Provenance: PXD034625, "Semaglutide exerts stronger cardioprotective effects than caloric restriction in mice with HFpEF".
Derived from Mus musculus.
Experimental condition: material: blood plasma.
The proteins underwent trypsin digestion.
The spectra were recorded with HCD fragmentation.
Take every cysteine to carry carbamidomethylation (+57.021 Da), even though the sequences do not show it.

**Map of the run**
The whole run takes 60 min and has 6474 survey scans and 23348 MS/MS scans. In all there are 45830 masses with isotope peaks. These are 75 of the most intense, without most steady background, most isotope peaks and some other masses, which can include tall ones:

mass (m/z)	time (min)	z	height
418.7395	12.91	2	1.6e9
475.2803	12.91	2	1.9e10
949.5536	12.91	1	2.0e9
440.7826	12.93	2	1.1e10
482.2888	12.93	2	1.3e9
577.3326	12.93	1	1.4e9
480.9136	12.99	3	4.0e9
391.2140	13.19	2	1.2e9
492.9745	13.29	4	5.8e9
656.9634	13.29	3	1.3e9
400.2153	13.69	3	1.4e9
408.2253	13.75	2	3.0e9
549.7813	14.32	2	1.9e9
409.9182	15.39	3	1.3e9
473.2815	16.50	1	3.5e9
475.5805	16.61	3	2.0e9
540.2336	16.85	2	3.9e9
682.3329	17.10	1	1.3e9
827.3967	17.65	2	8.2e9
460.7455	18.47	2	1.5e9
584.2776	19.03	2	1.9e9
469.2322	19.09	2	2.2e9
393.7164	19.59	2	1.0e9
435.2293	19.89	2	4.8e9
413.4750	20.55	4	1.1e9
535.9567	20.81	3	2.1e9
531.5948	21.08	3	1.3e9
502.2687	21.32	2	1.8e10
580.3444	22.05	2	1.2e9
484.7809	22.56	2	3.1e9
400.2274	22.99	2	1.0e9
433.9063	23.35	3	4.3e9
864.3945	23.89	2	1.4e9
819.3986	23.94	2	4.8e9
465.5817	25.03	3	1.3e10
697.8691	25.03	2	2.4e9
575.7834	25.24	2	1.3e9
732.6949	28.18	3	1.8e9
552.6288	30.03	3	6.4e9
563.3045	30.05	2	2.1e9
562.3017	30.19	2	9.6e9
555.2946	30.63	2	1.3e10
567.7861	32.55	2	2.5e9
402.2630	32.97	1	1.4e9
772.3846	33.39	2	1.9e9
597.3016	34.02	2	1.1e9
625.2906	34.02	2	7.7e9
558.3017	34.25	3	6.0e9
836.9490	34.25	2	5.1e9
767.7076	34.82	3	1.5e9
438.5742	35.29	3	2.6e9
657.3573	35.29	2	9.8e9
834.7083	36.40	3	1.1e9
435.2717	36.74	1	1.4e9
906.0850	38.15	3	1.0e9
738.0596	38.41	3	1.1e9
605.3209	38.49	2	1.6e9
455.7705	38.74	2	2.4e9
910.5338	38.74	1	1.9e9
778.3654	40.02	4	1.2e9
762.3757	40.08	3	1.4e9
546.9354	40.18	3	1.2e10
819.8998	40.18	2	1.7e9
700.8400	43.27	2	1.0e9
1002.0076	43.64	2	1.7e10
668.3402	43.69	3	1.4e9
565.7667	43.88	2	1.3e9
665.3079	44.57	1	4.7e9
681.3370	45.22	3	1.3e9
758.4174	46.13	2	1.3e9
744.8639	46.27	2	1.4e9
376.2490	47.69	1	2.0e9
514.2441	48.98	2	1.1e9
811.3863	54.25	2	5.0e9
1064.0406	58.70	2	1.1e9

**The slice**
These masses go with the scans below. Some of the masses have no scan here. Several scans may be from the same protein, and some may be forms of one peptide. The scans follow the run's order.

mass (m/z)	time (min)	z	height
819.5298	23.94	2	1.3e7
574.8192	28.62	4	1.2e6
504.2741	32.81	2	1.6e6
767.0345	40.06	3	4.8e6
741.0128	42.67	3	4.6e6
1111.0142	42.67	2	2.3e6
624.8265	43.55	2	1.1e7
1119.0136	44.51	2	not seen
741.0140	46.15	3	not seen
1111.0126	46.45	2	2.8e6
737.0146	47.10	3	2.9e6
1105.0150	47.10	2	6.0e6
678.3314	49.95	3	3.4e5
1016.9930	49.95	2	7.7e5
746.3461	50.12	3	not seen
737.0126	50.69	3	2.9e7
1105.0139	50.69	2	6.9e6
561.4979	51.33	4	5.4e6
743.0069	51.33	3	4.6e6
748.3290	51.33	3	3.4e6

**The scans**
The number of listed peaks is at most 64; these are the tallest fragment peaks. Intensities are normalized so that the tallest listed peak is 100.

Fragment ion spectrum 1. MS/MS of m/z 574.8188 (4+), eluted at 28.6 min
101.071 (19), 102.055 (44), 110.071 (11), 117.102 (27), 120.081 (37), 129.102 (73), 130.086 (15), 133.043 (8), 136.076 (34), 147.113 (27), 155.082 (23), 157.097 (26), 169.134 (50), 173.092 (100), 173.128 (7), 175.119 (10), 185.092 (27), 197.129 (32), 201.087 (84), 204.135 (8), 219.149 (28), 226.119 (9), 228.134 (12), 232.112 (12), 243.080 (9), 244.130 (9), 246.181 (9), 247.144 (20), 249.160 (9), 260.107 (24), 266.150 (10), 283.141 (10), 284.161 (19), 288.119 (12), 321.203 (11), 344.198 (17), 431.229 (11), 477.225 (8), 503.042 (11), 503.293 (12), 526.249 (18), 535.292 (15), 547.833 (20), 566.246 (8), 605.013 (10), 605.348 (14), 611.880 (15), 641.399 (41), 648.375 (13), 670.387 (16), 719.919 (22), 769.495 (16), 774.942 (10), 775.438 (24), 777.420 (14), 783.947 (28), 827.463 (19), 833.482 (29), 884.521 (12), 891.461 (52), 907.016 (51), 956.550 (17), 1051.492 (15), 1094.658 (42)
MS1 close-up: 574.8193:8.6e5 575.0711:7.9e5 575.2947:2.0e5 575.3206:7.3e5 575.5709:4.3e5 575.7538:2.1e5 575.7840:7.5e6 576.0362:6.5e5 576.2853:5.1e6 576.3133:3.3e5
Ion assignments: a2 (173.092), b2 (201.087), y1-18 (129.102), y16^2 (907.016), int. PV-28 (169.134), immonium E (102.055), y10 (1094.658), y6 (641.399), immonium F (120.081), int. PV (197.129), y15^2 (833.482), y14^2 (783.947), int. VF-28 (219.149), int. SP (185.092), y1 (147.113), int. SP-28 (157.097), y14-17^2 (775.438), int. PG (155.082), y13^2 (719.919), int. VF (247.144), y10^2 (547.833), int. SPV (284.161), immonium Q (101.071), int. PVF (344.198), y17^2 (956.550), y7 (769.495), y18^3 (670.387), y11^2 (611.880), y1-17 (130.086), y16^3 iso1 (605.348), y18^4 iso1 (503.293), b3 (288.119), y8 (884.521), int. VQ (228.134), y6^2 (321.203), int. SPVF (431.229), y18^4 (503.042), y16^3 (605.013), int. PGQ (283.141), int. SPV-18 (266.150), y14-18^2 (774.942), int. DK (244.130), y2 (246.181)
Plausible peptides:
1. AESPVFVQTDKPIDKPGQIVK, probability 0.75

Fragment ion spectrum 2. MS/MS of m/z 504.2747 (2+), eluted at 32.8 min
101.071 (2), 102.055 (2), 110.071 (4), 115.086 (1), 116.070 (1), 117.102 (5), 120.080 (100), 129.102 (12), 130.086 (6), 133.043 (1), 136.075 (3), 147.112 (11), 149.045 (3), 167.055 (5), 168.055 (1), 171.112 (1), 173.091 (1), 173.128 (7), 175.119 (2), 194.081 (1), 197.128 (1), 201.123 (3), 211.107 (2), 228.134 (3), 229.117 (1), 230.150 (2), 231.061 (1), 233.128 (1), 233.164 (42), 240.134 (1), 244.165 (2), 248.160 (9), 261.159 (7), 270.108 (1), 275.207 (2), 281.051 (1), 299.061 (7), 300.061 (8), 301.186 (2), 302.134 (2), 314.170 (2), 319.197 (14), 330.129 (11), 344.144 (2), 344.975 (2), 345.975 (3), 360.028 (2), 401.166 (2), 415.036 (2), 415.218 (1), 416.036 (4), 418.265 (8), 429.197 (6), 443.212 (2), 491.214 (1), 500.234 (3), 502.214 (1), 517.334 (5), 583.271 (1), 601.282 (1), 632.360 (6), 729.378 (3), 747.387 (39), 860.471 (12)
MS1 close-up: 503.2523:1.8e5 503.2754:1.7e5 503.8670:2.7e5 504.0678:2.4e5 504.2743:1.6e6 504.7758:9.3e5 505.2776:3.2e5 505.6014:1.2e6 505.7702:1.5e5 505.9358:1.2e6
Ion assignments: immonium F (120.080), a2 (233.164), y7 (747.387), y3 (319.197), y8 (860.471), y1-18 (129.102), y1 (147.112), int. DDV (330.129), y2 (248.160), y4 (418.265), b2 (261.159), y1-17 (130.086), y6 (632.360), int. DDVV (429.197), y5 (517.334), y7-18 (729.378), y4-17^2 (201.123), y2-18 (230.150), int. LDDV (443.212), y3-18 (301.186), int. LDD (344.144), int. DVV (314.170), int. DD (231.061), int. AT (173.091), int. VA (171.112), int. LD (229.117), b4 (491.214)
Plausible peptides:
1. FLDDVVATK, probability 0.99
From: Granulocyte-macrophage colony-stimulating factor receptor subunit alpha (Csf2ra, Q00941)

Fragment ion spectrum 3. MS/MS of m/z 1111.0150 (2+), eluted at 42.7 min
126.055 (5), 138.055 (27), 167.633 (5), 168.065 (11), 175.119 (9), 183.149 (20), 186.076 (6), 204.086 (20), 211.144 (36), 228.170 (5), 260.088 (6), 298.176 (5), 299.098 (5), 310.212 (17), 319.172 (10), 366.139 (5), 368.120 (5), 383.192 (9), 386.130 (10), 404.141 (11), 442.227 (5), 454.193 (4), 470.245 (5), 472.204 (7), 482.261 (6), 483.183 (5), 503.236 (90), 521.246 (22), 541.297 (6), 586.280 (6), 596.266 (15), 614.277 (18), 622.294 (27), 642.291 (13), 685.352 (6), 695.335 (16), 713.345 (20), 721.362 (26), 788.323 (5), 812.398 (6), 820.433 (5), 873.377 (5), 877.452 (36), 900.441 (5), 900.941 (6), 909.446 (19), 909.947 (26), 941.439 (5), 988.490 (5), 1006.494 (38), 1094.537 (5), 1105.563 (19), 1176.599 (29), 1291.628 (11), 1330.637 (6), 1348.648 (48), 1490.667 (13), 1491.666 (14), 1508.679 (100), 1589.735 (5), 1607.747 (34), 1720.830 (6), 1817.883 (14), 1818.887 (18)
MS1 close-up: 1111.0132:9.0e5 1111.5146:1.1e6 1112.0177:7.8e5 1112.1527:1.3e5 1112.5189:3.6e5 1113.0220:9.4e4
Ion assignments: y14 (1508.679), y4-18 (503.236), y13 (1348.648), y9 (1006.494), int. PL (211.144), y8 (877.452), y15 (1607.747), y11 (1176.599), y5 (622.294), y6 (721.362), y17^2 iso1 (909.947), y4 (521.246), int. PL-28 (183.149), b8 (713.345), y10 (1105.563), y17^2 (909.446), b7 (614.277), y17 iso1 (1818.887), int. PLV (310.212), b8-18 (695.335), b7-18 (596.266), y17 (1817.883), y14-18 iso1 (1491.666), y14-18 (1490.667), int. PLVCGD (642.291), y12 (1291.628), b5 (404.141), y3 (319.172), b5-18 (386.130), y1 (175.119), y17-18^2 iso1 (900.941), y13-18 (1330.637), a7 (586.280), y16 (1720.830), a8 (685.352), b3 (260.088), b9 (873.377), y9-18 (988.490), y7 (820.433), int. PLVC (470.245), y17-18^2 (900.441), b4-18 (299.098), int. SPL (298.176), y15-18 (1589.735), b6-18 (483.183)
Plausible peptides:
1. GDSGSPLVCGDAVEGVVTW[Oxidation]GSR, probability 0.90
From: Complement factor D (Cfd, P03953)

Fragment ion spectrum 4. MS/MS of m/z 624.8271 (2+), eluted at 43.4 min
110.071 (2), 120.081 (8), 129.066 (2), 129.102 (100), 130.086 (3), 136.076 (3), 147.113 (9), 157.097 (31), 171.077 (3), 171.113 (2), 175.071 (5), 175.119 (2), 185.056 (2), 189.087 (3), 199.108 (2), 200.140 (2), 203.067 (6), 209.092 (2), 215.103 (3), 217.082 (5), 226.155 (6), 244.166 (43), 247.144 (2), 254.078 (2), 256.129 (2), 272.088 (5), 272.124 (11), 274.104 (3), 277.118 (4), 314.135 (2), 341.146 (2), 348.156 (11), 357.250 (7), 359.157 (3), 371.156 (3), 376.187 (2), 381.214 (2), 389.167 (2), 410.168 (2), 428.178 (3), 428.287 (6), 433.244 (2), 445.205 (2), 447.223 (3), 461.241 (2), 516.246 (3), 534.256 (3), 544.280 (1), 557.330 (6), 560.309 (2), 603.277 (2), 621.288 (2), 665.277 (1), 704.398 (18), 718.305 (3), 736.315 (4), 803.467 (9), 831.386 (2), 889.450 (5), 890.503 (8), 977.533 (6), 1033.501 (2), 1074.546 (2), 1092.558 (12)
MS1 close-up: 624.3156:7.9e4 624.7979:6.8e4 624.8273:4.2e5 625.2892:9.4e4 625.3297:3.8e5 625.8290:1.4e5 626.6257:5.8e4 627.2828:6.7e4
Ion assignments: a2 (129.102), y2 (244.166), b2 (157.097), y6 (704.398), y10 (1092.558), b3 (272.124), int. FEA (348.156), y1 (147.113), y7 (803.467), immonium F (120.081), y8 (890.503), y3 (357.250), y9 (977.533), int. DS (203.067), y4 (428.287), y5 (557.330), y2-18 (226.155), int. SS (175.071), int. FE (277.118), int. VFEA (447.223), y1-17 (130.086), b4 (359.157), b5-18 (428.178), int. VD (215.103), int. FEAL (461.241), y10-18 (1074.546), int. VFE (376.187), b4-18 (341.146), int. VDSS (389.167), int. DS-18 (185.056), int. VF (247.144)
Plausible peptides:
1. GVDSSVFEALPK, probability 0.99
From: Out at first protein homolog (Oaf, Q8QZR4)
Further peaks fit a co-eluting peptide: TDGSPTFYSFK (2+), giving b2 (217.082), b3 (274.104), y3 (381.214), y4 (544.280), y7 (889.450), y9 (1033.501)

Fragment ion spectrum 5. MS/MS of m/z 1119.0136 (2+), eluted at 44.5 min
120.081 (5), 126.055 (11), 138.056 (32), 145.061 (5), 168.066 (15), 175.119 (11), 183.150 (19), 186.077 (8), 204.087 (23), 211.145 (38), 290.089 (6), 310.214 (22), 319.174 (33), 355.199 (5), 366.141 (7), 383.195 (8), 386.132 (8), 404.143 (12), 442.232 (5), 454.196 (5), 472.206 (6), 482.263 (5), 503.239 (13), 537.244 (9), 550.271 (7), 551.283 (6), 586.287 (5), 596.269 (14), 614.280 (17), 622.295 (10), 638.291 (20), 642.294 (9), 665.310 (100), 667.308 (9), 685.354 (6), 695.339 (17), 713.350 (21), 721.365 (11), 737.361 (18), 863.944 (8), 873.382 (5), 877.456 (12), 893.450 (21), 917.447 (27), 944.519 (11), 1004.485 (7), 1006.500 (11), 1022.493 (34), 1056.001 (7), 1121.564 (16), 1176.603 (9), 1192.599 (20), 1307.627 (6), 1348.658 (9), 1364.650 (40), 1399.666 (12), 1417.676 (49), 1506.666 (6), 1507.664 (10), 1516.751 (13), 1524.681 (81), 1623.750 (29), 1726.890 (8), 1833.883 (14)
Relative to scan 3, this peptide measures about 16.00 Da heavier. Shared peaks include that scan's b5, b7, b8, b9, y1 and y3. Moved by the same mass: scan 3's y4 to 537.244, y5 to 638.291, y6 to 737.361, y8 to 893.450, y9 to 1022.493.
Ion assignments: y14 (1524.681), y13 (1364.650), int. PL (211.145), y9 (1022.493), y3 (319.174), y15 (1623.750), y17^2 (917.447), int. PLV (310.214), b8 (713.350), y8 (893.450), y11 (1192.599), y5 (638.291), int. PL-28 (183.150), y6 (737.361), b7 (614.280), b8-18 (695.339), y10 (1121.564), y17 (1833.883), b7-18 (596.269), b5 (404.143), y1 (175.119), y14-17 (1507.664), int. PLVCGD (642.294), y4 (537.244), b5-18 (386.132), y9-18 (1004.485), a8 (685.354), y14-18 (1506.666), y12 (1307.627), b9 (873.382), a2 (145.061), int. GSPL (355.199), a7 (586.287)
Plausible peptides:
1. GDSGSPLVCGDAVEGVVTW[Dioxidation]GSR, probability 0.90
From: Complement factor D (Cfd, P03953)

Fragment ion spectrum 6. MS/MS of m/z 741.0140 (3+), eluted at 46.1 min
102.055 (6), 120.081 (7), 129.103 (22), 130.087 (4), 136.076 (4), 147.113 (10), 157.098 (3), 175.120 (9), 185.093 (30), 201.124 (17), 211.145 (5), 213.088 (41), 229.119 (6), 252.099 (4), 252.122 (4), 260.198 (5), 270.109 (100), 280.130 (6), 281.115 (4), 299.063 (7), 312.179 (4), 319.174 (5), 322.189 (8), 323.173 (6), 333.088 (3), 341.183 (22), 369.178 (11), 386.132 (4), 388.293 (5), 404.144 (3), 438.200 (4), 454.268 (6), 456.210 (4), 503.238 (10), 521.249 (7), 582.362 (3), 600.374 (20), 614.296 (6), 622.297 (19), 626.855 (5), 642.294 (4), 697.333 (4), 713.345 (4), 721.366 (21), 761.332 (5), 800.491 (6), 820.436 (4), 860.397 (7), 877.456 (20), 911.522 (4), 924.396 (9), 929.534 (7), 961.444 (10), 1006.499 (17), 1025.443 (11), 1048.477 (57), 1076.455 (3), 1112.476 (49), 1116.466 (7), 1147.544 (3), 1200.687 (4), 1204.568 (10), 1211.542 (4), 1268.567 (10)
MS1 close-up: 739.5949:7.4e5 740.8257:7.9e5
Same neutral mass as scan 3, in a different charge state, but 3 min later. The peaks in common include that scan's y1, y3, y4, y5, y6, y7, y8 and y9.
Ion assignments: y6 (721.366), y8 (877.456), y5 (622.297), y9 (1006.499), y4-18 (503.238), y1 (175.120), b12 (1116.466), y4 (521.249), immonium E (102.055), y3 (319.174), y7 (820.436), y4-18^2 (252.122), b8 (713.345), b5-18 (386.132), b5 (404.144)
Plausible peptides:
1. GDSGSPLVCGDAVEGVVTW[Oxidation]GSR, probability 0.90
From: Complement factor D (Cfd, P03953)

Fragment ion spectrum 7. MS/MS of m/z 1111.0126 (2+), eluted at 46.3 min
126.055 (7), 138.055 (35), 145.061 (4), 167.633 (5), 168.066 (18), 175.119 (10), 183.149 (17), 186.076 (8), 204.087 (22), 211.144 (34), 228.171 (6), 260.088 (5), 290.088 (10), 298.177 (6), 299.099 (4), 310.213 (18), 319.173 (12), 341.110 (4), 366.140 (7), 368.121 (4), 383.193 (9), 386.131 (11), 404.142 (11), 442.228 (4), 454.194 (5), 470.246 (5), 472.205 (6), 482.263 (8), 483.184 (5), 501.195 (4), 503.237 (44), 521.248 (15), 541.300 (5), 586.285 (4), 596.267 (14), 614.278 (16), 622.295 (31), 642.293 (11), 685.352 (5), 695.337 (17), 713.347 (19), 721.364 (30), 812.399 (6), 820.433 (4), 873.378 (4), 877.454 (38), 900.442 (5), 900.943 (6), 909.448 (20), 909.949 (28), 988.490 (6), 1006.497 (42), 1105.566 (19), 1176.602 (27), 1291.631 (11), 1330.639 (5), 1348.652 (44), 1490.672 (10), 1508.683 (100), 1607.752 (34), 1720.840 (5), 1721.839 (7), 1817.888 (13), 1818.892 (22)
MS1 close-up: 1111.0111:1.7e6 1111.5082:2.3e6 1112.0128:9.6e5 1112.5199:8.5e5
The same precursor as scan 3, but 4 min later. Recurring here: scan 3's y11, y12, y13, y14, y15, y16, y17 and y17^2.
Ion assignments: y14 (1508.683), y4-18 (503.237), y13 (1348.652), y9 (1006.497), y8 (877.454), int. PL (211.144), y15 (1607.752), y5 (622.295), y6 (721.364), y17^2 iso1 (909.949), y11 (1176.602), y17 iso1 (1818.892), y17^2 (909.448), y10 (1105.566), b8 (713.347), int. PLV (310.213), int. PL-28 (183.149), b8-18 (695.337), b7 (614.278), y4 (521.248), b7-18 (596.267), y17 (1817.888), y3 (319.173), b5-18 (386.131), b5 (404.142), y12 (1291.631), int. PLVCGD (642.293), y14-18 (1490.672), y1 (175.119), y16 iso1 (1721.839), y9-18 (988.490), y17-17^2 (900.943), int. SPL (298.177), b3 (260.088), int. PLVC (470.246), y16 (1720.840), y13-18 (1330.639), b6-18 (483.184), a8 (685.352), y17-18^2 (900.442), b6 (501.195), a7 (586.285), y7 (820.433), b4-18 (299.099), b9 (873.378), a2 (145.061)
Plausible peptides:
1. GDSGSPLVCGDAVEGVVTW[Oxidation]GSR, probability 0.90
From: Complement factor D (Cfd, P03953)

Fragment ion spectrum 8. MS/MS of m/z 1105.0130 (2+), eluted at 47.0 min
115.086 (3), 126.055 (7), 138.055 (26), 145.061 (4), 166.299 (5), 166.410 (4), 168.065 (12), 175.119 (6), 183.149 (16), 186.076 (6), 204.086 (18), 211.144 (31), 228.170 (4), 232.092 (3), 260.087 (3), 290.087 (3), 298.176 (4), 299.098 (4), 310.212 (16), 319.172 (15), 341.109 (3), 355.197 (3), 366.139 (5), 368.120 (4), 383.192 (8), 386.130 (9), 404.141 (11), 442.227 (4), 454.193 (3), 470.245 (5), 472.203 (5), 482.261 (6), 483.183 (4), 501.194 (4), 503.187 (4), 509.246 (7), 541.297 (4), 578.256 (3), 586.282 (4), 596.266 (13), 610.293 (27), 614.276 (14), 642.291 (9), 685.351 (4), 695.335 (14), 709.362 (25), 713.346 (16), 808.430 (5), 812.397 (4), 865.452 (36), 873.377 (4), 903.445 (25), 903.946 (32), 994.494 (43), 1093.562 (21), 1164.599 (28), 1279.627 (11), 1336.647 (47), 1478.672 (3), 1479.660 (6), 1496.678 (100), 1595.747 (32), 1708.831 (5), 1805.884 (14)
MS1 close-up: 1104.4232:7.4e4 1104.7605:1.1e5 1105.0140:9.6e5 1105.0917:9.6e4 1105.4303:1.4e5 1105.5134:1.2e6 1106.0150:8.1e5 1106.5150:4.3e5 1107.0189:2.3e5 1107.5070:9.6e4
Relative to scan 7, the neutral mass is about 12.00 Da lighter. Recurring here: that scan's b3, b5, b6, b7, b8, b9, y1 and y3. Moved by the same mass: scan 7's y4 to 509.246, y5 to 610.293, y6 to 709.362, y7 to 808.430, y8 to 865.452.
Ion assignments: y14 (1496.678), y13 (1336.647), y9 (994.494), y8 (865.452), y17^2 iso1 (903.946), y15 (1595.747), int. PL (211.144), y11 (1164.599), y5 (610.293), y17^2 (903.445), y6 (709.362), y10 (1093.562), int. PL-28 (183.149), b8 (713.346), int. PLV (310.212), y3 (319.172), y17 (1805.884), b8-18 (695.335), b7 (614.276), b7-18 (596.266), b5 (404.141), y12 (1279.627), b5-18 (386.130), int. PLVCGD (642.291), y4 (509.246), y14-17 (1479.660), y1 (175.119), y16 (1708.831), int. PLVC (470.245), y7 (808.430), int. SPL (298.176), a8 (685.351), b9 (873.377), a7 (586.282), b6-18 (483.183), b6 (501.194), b4-18 (299.098), a2 (145.061), b3 (260.087), y14-18 (1478.672), a3 (232.092), int. GSPL (355.197)
Plausible peptides:
1. GDSGSPLVCGDAVEGVVTW[Trp->Kynurenin]GSR, probability 0.90
From: Complement factor D (Cfd, P03953)

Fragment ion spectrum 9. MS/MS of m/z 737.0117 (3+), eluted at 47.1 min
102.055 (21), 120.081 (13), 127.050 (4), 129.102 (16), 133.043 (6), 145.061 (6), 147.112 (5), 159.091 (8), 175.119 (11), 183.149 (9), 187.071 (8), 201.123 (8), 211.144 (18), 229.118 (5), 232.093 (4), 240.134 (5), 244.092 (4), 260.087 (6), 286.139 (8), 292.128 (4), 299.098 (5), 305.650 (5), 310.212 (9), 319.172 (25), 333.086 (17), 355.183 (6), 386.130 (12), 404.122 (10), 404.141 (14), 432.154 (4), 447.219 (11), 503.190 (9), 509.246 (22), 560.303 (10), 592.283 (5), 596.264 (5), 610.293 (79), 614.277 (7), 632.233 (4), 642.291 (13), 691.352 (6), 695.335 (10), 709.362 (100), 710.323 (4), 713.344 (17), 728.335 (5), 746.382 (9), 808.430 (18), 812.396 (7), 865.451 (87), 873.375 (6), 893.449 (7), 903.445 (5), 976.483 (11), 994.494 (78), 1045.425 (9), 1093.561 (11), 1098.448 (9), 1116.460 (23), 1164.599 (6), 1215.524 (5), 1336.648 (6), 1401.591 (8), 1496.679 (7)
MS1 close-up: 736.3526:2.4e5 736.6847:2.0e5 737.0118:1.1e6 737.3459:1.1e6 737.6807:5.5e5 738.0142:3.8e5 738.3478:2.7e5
Same neutral mass as scan 8, at another charge and at about the same time. Recurring here: that scan's y7, y8, y9, y10, y11, y13, y14 and y17^2.
Ion assignments: y6 (709.362), y8 (865.451), y5 (610.293), y9 (994.494), y3 (319.172), b12 (1116.460), y4 (509.246), immonium E (102.055), y7 (808.430), int. PL (211.144), int. CGD (333.086), b8 (713.344), b5 (404.141), int. PLVCGD (642.291), b5-18 (386.130), y1 (175.119), y9-18 (976.483), y10 (1093.561), int. CGDA (404.122), b8-18 (695.335), b11 (1045.425), int. PLV (310.212), b12-18 (1098.448), int. PL-28 (183.149), int. DA (187.071), int. DAV (286.139), int. VT (201.123), immonium W (159.091), b15 (1401.591), b7 (614.277), y14 (1496.679), a2 (145.061), immonium C(cam) (133.043), y11 (1164.599), y6-18 (691.352), y6^2 (355.183), y13 (1336.648), b3 (260.087), b9 (873.375), y5^2 (305.650), b13 (1215.524), b7-18 (596.264), y5-18 (592.283), b4-18 (299.098), int. VE (229.118), y17^2 (903.445), a3 (232.093), int. GDA (244.092), int. TW[Trp->Kynurenin] (292.128), int. VCGD (432.154)
Plausible peptides:
1. GDSGSPLVCGDAVEGVVTW[Trp->Kynurenin]GSR, probability 0.90
From: Complement factor D (Cfd, P03953)

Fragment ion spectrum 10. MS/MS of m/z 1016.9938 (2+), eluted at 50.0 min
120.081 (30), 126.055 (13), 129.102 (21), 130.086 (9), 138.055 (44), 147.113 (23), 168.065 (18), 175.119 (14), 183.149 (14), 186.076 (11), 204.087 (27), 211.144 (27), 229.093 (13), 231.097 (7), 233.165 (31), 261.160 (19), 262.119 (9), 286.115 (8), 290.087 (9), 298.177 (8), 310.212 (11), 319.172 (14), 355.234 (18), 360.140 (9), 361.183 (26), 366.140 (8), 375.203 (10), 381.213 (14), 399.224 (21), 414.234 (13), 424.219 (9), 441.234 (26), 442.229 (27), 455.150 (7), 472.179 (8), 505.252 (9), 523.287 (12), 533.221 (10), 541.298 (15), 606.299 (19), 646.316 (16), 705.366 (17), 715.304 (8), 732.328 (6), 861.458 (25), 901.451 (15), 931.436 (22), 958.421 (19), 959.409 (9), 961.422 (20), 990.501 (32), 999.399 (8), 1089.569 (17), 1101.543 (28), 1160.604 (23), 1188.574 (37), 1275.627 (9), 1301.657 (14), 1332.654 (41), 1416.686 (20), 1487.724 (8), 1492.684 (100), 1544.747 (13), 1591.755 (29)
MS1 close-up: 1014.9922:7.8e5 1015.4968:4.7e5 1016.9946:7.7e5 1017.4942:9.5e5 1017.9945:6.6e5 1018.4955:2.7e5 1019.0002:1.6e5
Compared with scan 8, this peptide measures about 176.04 Da lighter. Recurring here: that scan's y1 and y3. Moved by the same mass: scan 8's y13 to 1160.604 (y11 here).
Ion assignments: y14 (1492.684), y13 (1332.654), y9 (990.501), y15 (1591.755), b5 (442.229), y8 (861.458), y11 (1160.604), y5 (606.299), y10 (1089.569), y6 (705.366), b6 (541.298), y17^2 (901.451), y1 (175.119), y3 (319.172), a5 (414.234), b6-18 (523.287), int. PLV (310.212), b5-18 (424.219), y12 (1275.627), y4 (505.252), int. SPL (298.177)
Plausible peptides:
1. SGSPLVCGDAVEGVVTWGSR, probability 0.99
From: Complement factor D (Cfd, P03953)

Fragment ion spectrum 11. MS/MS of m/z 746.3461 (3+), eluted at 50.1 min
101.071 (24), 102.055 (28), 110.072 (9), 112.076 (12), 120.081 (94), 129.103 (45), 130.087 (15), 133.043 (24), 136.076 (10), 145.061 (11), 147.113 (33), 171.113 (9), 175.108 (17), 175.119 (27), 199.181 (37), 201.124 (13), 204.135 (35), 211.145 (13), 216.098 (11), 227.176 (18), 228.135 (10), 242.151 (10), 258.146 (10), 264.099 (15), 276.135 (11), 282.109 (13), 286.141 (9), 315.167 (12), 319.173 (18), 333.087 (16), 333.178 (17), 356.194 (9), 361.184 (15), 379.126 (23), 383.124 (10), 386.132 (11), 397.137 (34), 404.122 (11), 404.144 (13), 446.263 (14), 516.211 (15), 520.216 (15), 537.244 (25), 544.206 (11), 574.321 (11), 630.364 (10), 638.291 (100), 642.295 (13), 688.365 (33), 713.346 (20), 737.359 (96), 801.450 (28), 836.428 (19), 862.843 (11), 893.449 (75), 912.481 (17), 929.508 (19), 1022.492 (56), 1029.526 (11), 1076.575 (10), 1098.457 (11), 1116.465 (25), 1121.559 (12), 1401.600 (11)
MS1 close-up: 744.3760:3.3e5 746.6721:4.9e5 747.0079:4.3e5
Same neutral mass as scan 5, at another charge, but 6 min later. The peaks in common include that scan's y1, y3, y4, y5, y6, y8, y9 and y10.
Ion assignments: y5 (638.291), y6 (737.359), y8 (893.449), y9 (1022.492), immonium E (102.055), y1 (175.119), y4 (537.244), b12 (1116.465), immonium C(cam) (133.043), b8 (713.346), y7 (836.428), y3 (319.173), int. CGD (333.087), y4-17 (520.216), b5 (404.144), int. PLVCGD (642.295), y10 (1121.559), int. CGDA (404.122), a2 (145.061), b5-18 (386.132), b15 (1401.600), b12-18 (1098.457), int. DAV (286.141)
Plausible peptides:
1. GDSGSPLVCGDAVEGVVTW[Dioxidation]GSR, probability 0.90
From: Complement factor D (Cfd, P03953)

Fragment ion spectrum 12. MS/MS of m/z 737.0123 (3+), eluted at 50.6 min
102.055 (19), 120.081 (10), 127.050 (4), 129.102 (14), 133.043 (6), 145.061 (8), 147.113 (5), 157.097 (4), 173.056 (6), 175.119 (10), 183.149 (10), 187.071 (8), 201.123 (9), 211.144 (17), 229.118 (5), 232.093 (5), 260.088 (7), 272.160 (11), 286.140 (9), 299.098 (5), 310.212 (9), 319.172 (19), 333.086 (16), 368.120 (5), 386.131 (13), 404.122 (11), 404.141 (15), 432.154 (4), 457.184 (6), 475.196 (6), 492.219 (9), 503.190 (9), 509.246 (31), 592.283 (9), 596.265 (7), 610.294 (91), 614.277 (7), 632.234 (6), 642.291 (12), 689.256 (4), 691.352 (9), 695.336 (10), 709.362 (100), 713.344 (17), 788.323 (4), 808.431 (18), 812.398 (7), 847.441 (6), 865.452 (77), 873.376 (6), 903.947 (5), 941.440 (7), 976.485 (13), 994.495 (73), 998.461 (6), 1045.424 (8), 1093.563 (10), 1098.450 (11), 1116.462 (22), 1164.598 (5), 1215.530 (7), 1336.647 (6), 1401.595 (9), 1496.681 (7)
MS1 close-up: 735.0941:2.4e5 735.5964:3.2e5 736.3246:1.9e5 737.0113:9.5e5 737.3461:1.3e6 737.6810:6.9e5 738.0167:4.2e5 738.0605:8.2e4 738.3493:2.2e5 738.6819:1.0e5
Same precursor as scan 9, but 3 min later. Recurring here: that scan's y6, y7, y8, y9, y10, y11, y13 and y14.
Ion assignments: y6 (709.362), y5 (610.294), y8 (865.452), y9 (994.495), y4 (509.246), b12 (1116.462), y3 (319.172), immonium E (102.055), y7 (808.431), int. PL (211.144), b8 (713.344), int. CGD (333.086), b5 (404.141), int. GV-28 (129.102), b5-18 (386.131), y9-18 (976.485), int. PLVCGD (642.291), int. CGDA (404.122), b12-18 (1098.450), b8-18 (695.336), y1 (175.119), int. PL-28 (183.149), y10 (1093.563), y4-17 (492.219), int. VT (201.123), int. PLV (310.212), y5-18 (592.283), y6-18 (691.352), int. DAV (286.140), b15 (1401.595), a2 (145.061), int. DA (187.071), b11 (1045.424), y14 (1496.681), b7-18 (596.265), b7 (614.277), b3 (260.088), b13 (1215.530), immonium C(cam) (133.043), y8-18 (847.441), b2 (173.056), b9 (873.376), y13 (1336.647), y11 (1164.598), b4-18 (299.098), int. VE (229.118), a3 (232.093), int. VCGD (432.154), int. GV (157.097)
Plausible peptides:
1. GDSGSPLVCGDAVEGVVTW[Trp->Kynurenin]GSR, probability 0.90
From: Complement factor D (Cfd, P03953)

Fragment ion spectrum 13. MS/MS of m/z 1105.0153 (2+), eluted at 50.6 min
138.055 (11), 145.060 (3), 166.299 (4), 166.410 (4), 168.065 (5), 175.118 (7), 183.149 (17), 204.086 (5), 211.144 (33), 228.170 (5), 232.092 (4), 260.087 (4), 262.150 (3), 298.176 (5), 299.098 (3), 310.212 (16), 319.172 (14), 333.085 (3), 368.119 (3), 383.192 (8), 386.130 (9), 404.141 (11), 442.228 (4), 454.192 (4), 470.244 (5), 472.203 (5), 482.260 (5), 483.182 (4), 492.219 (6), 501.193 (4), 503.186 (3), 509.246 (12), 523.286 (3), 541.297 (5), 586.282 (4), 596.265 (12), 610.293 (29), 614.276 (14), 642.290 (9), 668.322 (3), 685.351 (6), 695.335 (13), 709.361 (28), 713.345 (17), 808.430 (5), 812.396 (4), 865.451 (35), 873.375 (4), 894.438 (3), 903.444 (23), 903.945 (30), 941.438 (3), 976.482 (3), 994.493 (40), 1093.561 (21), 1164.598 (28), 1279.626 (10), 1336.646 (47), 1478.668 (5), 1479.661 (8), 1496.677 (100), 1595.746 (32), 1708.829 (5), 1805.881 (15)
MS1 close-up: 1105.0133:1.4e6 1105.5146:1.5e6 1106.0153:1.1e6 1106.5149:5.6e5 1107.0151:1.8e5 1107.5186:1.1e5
Same neutral mass as scan 12, at another charge and at about the same time. Recurring here: that scan's y6, y7, y8, y9, y10, y11, y13 and y14.
Ion assignments: y14 (1496.677), y13 (1336.646), y9 (994.493), y8 (865.451), int. PL (211.144), y15 (1595.746), y17^2 iso1 (903.945), y5 (610.293), y6 (709.361), y11 (1164.598), y17^2 (903.444), y10 (1093.561), int. PL-28 (183.149), b8 (713.345), int. PLV (310.212), y17 (1805.881), b7 (614.276), y3 (319.172), b8-18 (695.335), y4 (509.246), b7-18 (596.265), b5 (404.141), y12 (1279.626), b5-18 (386.130), int. PLVCGD (642.290), y14-17 (1479.661), y1 (175.118), a8 (685.351), y4-17 (492.219), y16 (1708.829), y14-18 (1478.668), y7 (808.430), int. SPL (298.176), int. PLVC (470.244), b9 (873.375), a7 (586.282), b3 (260.087), b6-18 (483.182), a3 (232.092), b6 (501.193), a2 (145.060), y17-18^2 (894.438), b4-18 (299.098), y2 (262.150), y9-18 (976.482), int. CGD (333.085)
Plausible peptides:
1. GDSGSPLVCGDAVEGVVTW[Trp->Kynurenin]GSR, probability 0.90
From: Complement factor D (Cfd, P03953)

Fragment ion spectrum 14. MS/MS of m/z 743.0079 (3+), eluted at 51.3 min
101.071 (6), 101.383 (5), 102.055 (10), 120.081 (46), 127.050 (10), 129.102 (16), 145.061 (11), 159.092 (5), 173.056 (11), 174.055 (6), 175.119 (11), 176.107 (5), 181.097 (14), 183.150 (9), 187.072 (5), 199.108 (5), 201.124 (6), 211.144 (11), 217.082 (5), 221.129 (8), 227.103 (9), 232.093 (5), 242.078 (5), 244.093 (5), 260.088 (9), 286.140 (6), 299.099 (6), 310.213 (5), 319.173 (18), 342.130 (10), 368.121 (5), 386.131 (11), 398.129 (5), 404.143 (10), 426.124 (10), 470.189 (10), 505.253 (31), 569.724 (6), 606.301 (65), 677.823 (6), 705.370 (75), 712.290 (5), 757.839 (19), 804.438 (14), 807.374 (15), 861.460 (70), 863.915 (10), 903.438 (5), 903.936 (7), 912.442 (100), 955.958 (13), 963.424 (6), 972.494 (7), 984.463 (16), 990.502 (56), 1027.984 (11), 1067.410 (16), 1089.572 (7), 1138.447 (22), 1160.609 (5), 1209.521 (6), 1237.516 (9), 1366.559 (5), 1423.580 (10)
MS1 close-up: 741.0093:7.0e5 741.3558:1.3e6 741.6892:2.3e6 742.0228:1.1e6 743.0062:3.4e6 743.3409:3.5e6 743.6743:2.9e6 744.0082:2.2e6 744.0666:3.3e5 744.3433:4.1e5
Compared with scan 6, the neutral mass is about 5.98 Da heavier. Recurring here: scan 6's b5, y1 and y3.
Ion assignments: y17^2 (912.442), y6 (705.370), y8 (861.460), y5 (606.301), y9 (990.502), y4 (505.253), b12 (1138.447), y14^2 (757.839), y3 (319.173), y19^2 (984.463), b11 (1067.410), y15^2 (807.374), y7 (804.438), y18^2 (955.958), a2 (145.061), y1 (175.119), int. PL (211.144), b2 (173.056), b5-18 (386.131), y20^2 (1027.984), immonium E (102.055), y16^2 (863.915), b5 (404.143), b15 (1423.580), b13 (1237.516), b3 (260.088), int. PL-28 (183.150), y17-17^2 (903.936), y10 (1089.572), y9-18 (972.494), y13^2 (677.823), int. VEG (286.140), int. VT (201.124), b4-18 (299.099), a13 (1209.521), y11 (1160.609), a3 (232.093), int. EG (187.072), int. PLV (310.213), b3-18 (242.078), immonium W (159.092), y17-18^2 (903.438), b14 (1366.559)
Plausible peptides:
1. GDSGSPLVCGDAVEGVVTWGSR plus a sodium ion in place of a proton (+21.982 Da), site not determined, probability 0.90
From: Complement factor D (Cfd, P03953)

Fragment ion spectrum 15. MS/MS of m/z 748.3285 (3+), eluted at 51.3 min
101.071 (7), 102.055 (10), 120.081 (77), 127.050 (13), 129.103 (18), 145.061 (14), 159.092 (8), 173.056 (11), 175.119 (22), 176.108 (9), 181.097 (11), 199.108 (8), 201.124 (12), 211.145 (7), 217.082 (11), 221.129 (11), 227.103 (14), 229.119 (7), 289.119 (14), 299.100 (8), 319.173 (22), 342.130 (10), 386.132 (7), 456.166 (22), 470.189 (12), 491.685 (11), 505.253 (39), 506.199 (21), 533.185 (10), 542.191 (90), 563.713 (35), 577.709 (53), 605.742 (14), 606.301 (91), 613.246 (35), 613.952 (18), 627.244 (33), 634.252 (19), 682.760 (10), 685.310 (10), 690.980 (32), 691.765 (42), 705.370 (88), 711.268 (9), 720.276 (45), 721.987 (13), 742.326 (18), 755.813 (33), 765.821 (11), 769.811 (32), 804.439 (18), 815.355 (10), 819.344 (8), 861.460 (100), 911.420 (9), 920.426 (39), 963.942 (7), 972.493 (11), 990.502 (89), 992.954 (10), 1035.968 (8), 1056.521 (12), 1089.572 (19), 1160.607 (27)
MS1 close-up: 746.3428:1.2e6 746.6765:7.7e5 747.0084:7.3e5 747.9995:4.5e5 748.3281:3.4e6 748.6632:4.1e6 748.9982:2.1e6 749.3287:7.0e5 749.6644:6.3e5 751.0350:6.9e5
Relative to scan 5, the neutral mass is about 5.95 Da heavier. Shared peaks include that scan's y1 and y3. Shifted by that mass, divided by the ion's charge: that scan's y17^2 to 920.426.
Ion assignments: y8 (861.460), y5 (606.301), y9 (990.502), y6 (705.370), y17^2 (920.426), y4 (505.253), y20^3 (690.980), y11 (1160.607), y1 (175.119), y3 (319.173), y10 (1089.572), prec-18^3 (742.326), y7 (804.439), a2 (145.061), int. VT (201.124), y14^2 (765.821), b2 (173.056), y9-18 (972.493), y15^2 (815.355), immonium E (102.055), y17-18^2 (911.420), y20^2 (1035.968), immonium W (159.092), b4-18 (299.100), int. VE (229.119), int. PL (211.145), b5-18 (386.132), y18^2 (963.942)
Plausible peptides:
1. GDSGSPLVCGDAVEGVVTWGSR + a calcium ion in place of two protons (+37.947 Da) (site open), probability 0.90
From: Complement factor D (Cfd, P03953)

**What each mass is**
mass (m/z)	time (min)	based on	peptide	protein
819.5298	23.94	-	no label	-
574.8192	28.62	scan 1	AESPVFVQTDKPIDKPGQIVK (uncertain)	-
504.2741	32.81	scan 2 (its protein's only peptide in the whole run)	FLDDVVATK	Csf2ra (rests on one peptide)
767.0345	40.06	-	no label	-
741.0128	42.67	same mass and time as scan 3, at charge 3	GDSGSPLVCGDAVEGVVTW[Oxidation]GSR	Cfd
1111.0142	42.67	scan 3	GDSGSPLVCGDAVEGVVTW[Oxidation]GSR	Cfd
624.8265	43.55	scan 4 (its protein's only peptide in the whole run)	GVDSSVFEALPK	Oaf (rests on one peptide)
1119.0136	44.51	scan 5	GDSGSPLVCGDAVEGVVTW[Dioxidation]GSR	Cfd
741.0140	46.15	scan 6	GDSGSPLVCGDAVEGVVTW[Oxidation]GSR	Cfd
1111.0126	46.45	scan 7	GDSGSPLVCGDAVEGVVTW[Oxidation]GSR	Cfd
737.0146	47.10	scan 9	GDSGSPLVCGDAVEGVVTW[Trp->Kynurenin]GSR	Cfd
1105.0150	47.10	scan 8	GDSGSPLVCGDAVEGVVTW[Trp->Kynurenin]GSR	Cfd
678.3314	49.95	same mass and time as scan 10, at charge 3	SGSPLVCGDAVEGVVTWGSR	Cfd
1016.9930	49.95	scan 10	SGSPLVCGDAVEGVVTWGSR	Cfd
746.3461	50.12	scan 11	GDSGSPLVCGDAVEGVVTW[Dioxidation]GSR	Cfd
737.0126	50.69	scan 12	GDSGSPLVCGDAVEGVVTW[Trp->Kynurenin]GSR	Cfd
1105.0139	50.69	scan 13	GDSGSPLVCGDAVEGVVTW[Trp->Kynurenin]GSR	Cfd
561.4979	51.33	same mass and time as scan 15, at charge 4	GDSGSPLVCGDAVEGVVTWGSR + a calcium ion in place of two protons (+37.947 Da) (site open)	Cfd
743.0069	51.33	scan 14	GDSGSPLVCGDAVEGVVTWGSR and a sodium ion in place of a proton (+21.982 Da), position not fixed by the fragments	Cfd
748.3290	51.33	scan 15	GDSGSPLVCGDAVEGVVTWGSR, carrying a calcium ion in place of two protons (+37.947 Da) at an undetermined site	Cfd

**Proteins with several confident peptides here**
- Scans 3, 5, 6, 7, 8, 9, 10, 11, 12, 13, 14 and 15: 2 peptides of Complement factor D (Cfd, P03953). These scans cover residues 207-228 of its 259 residues.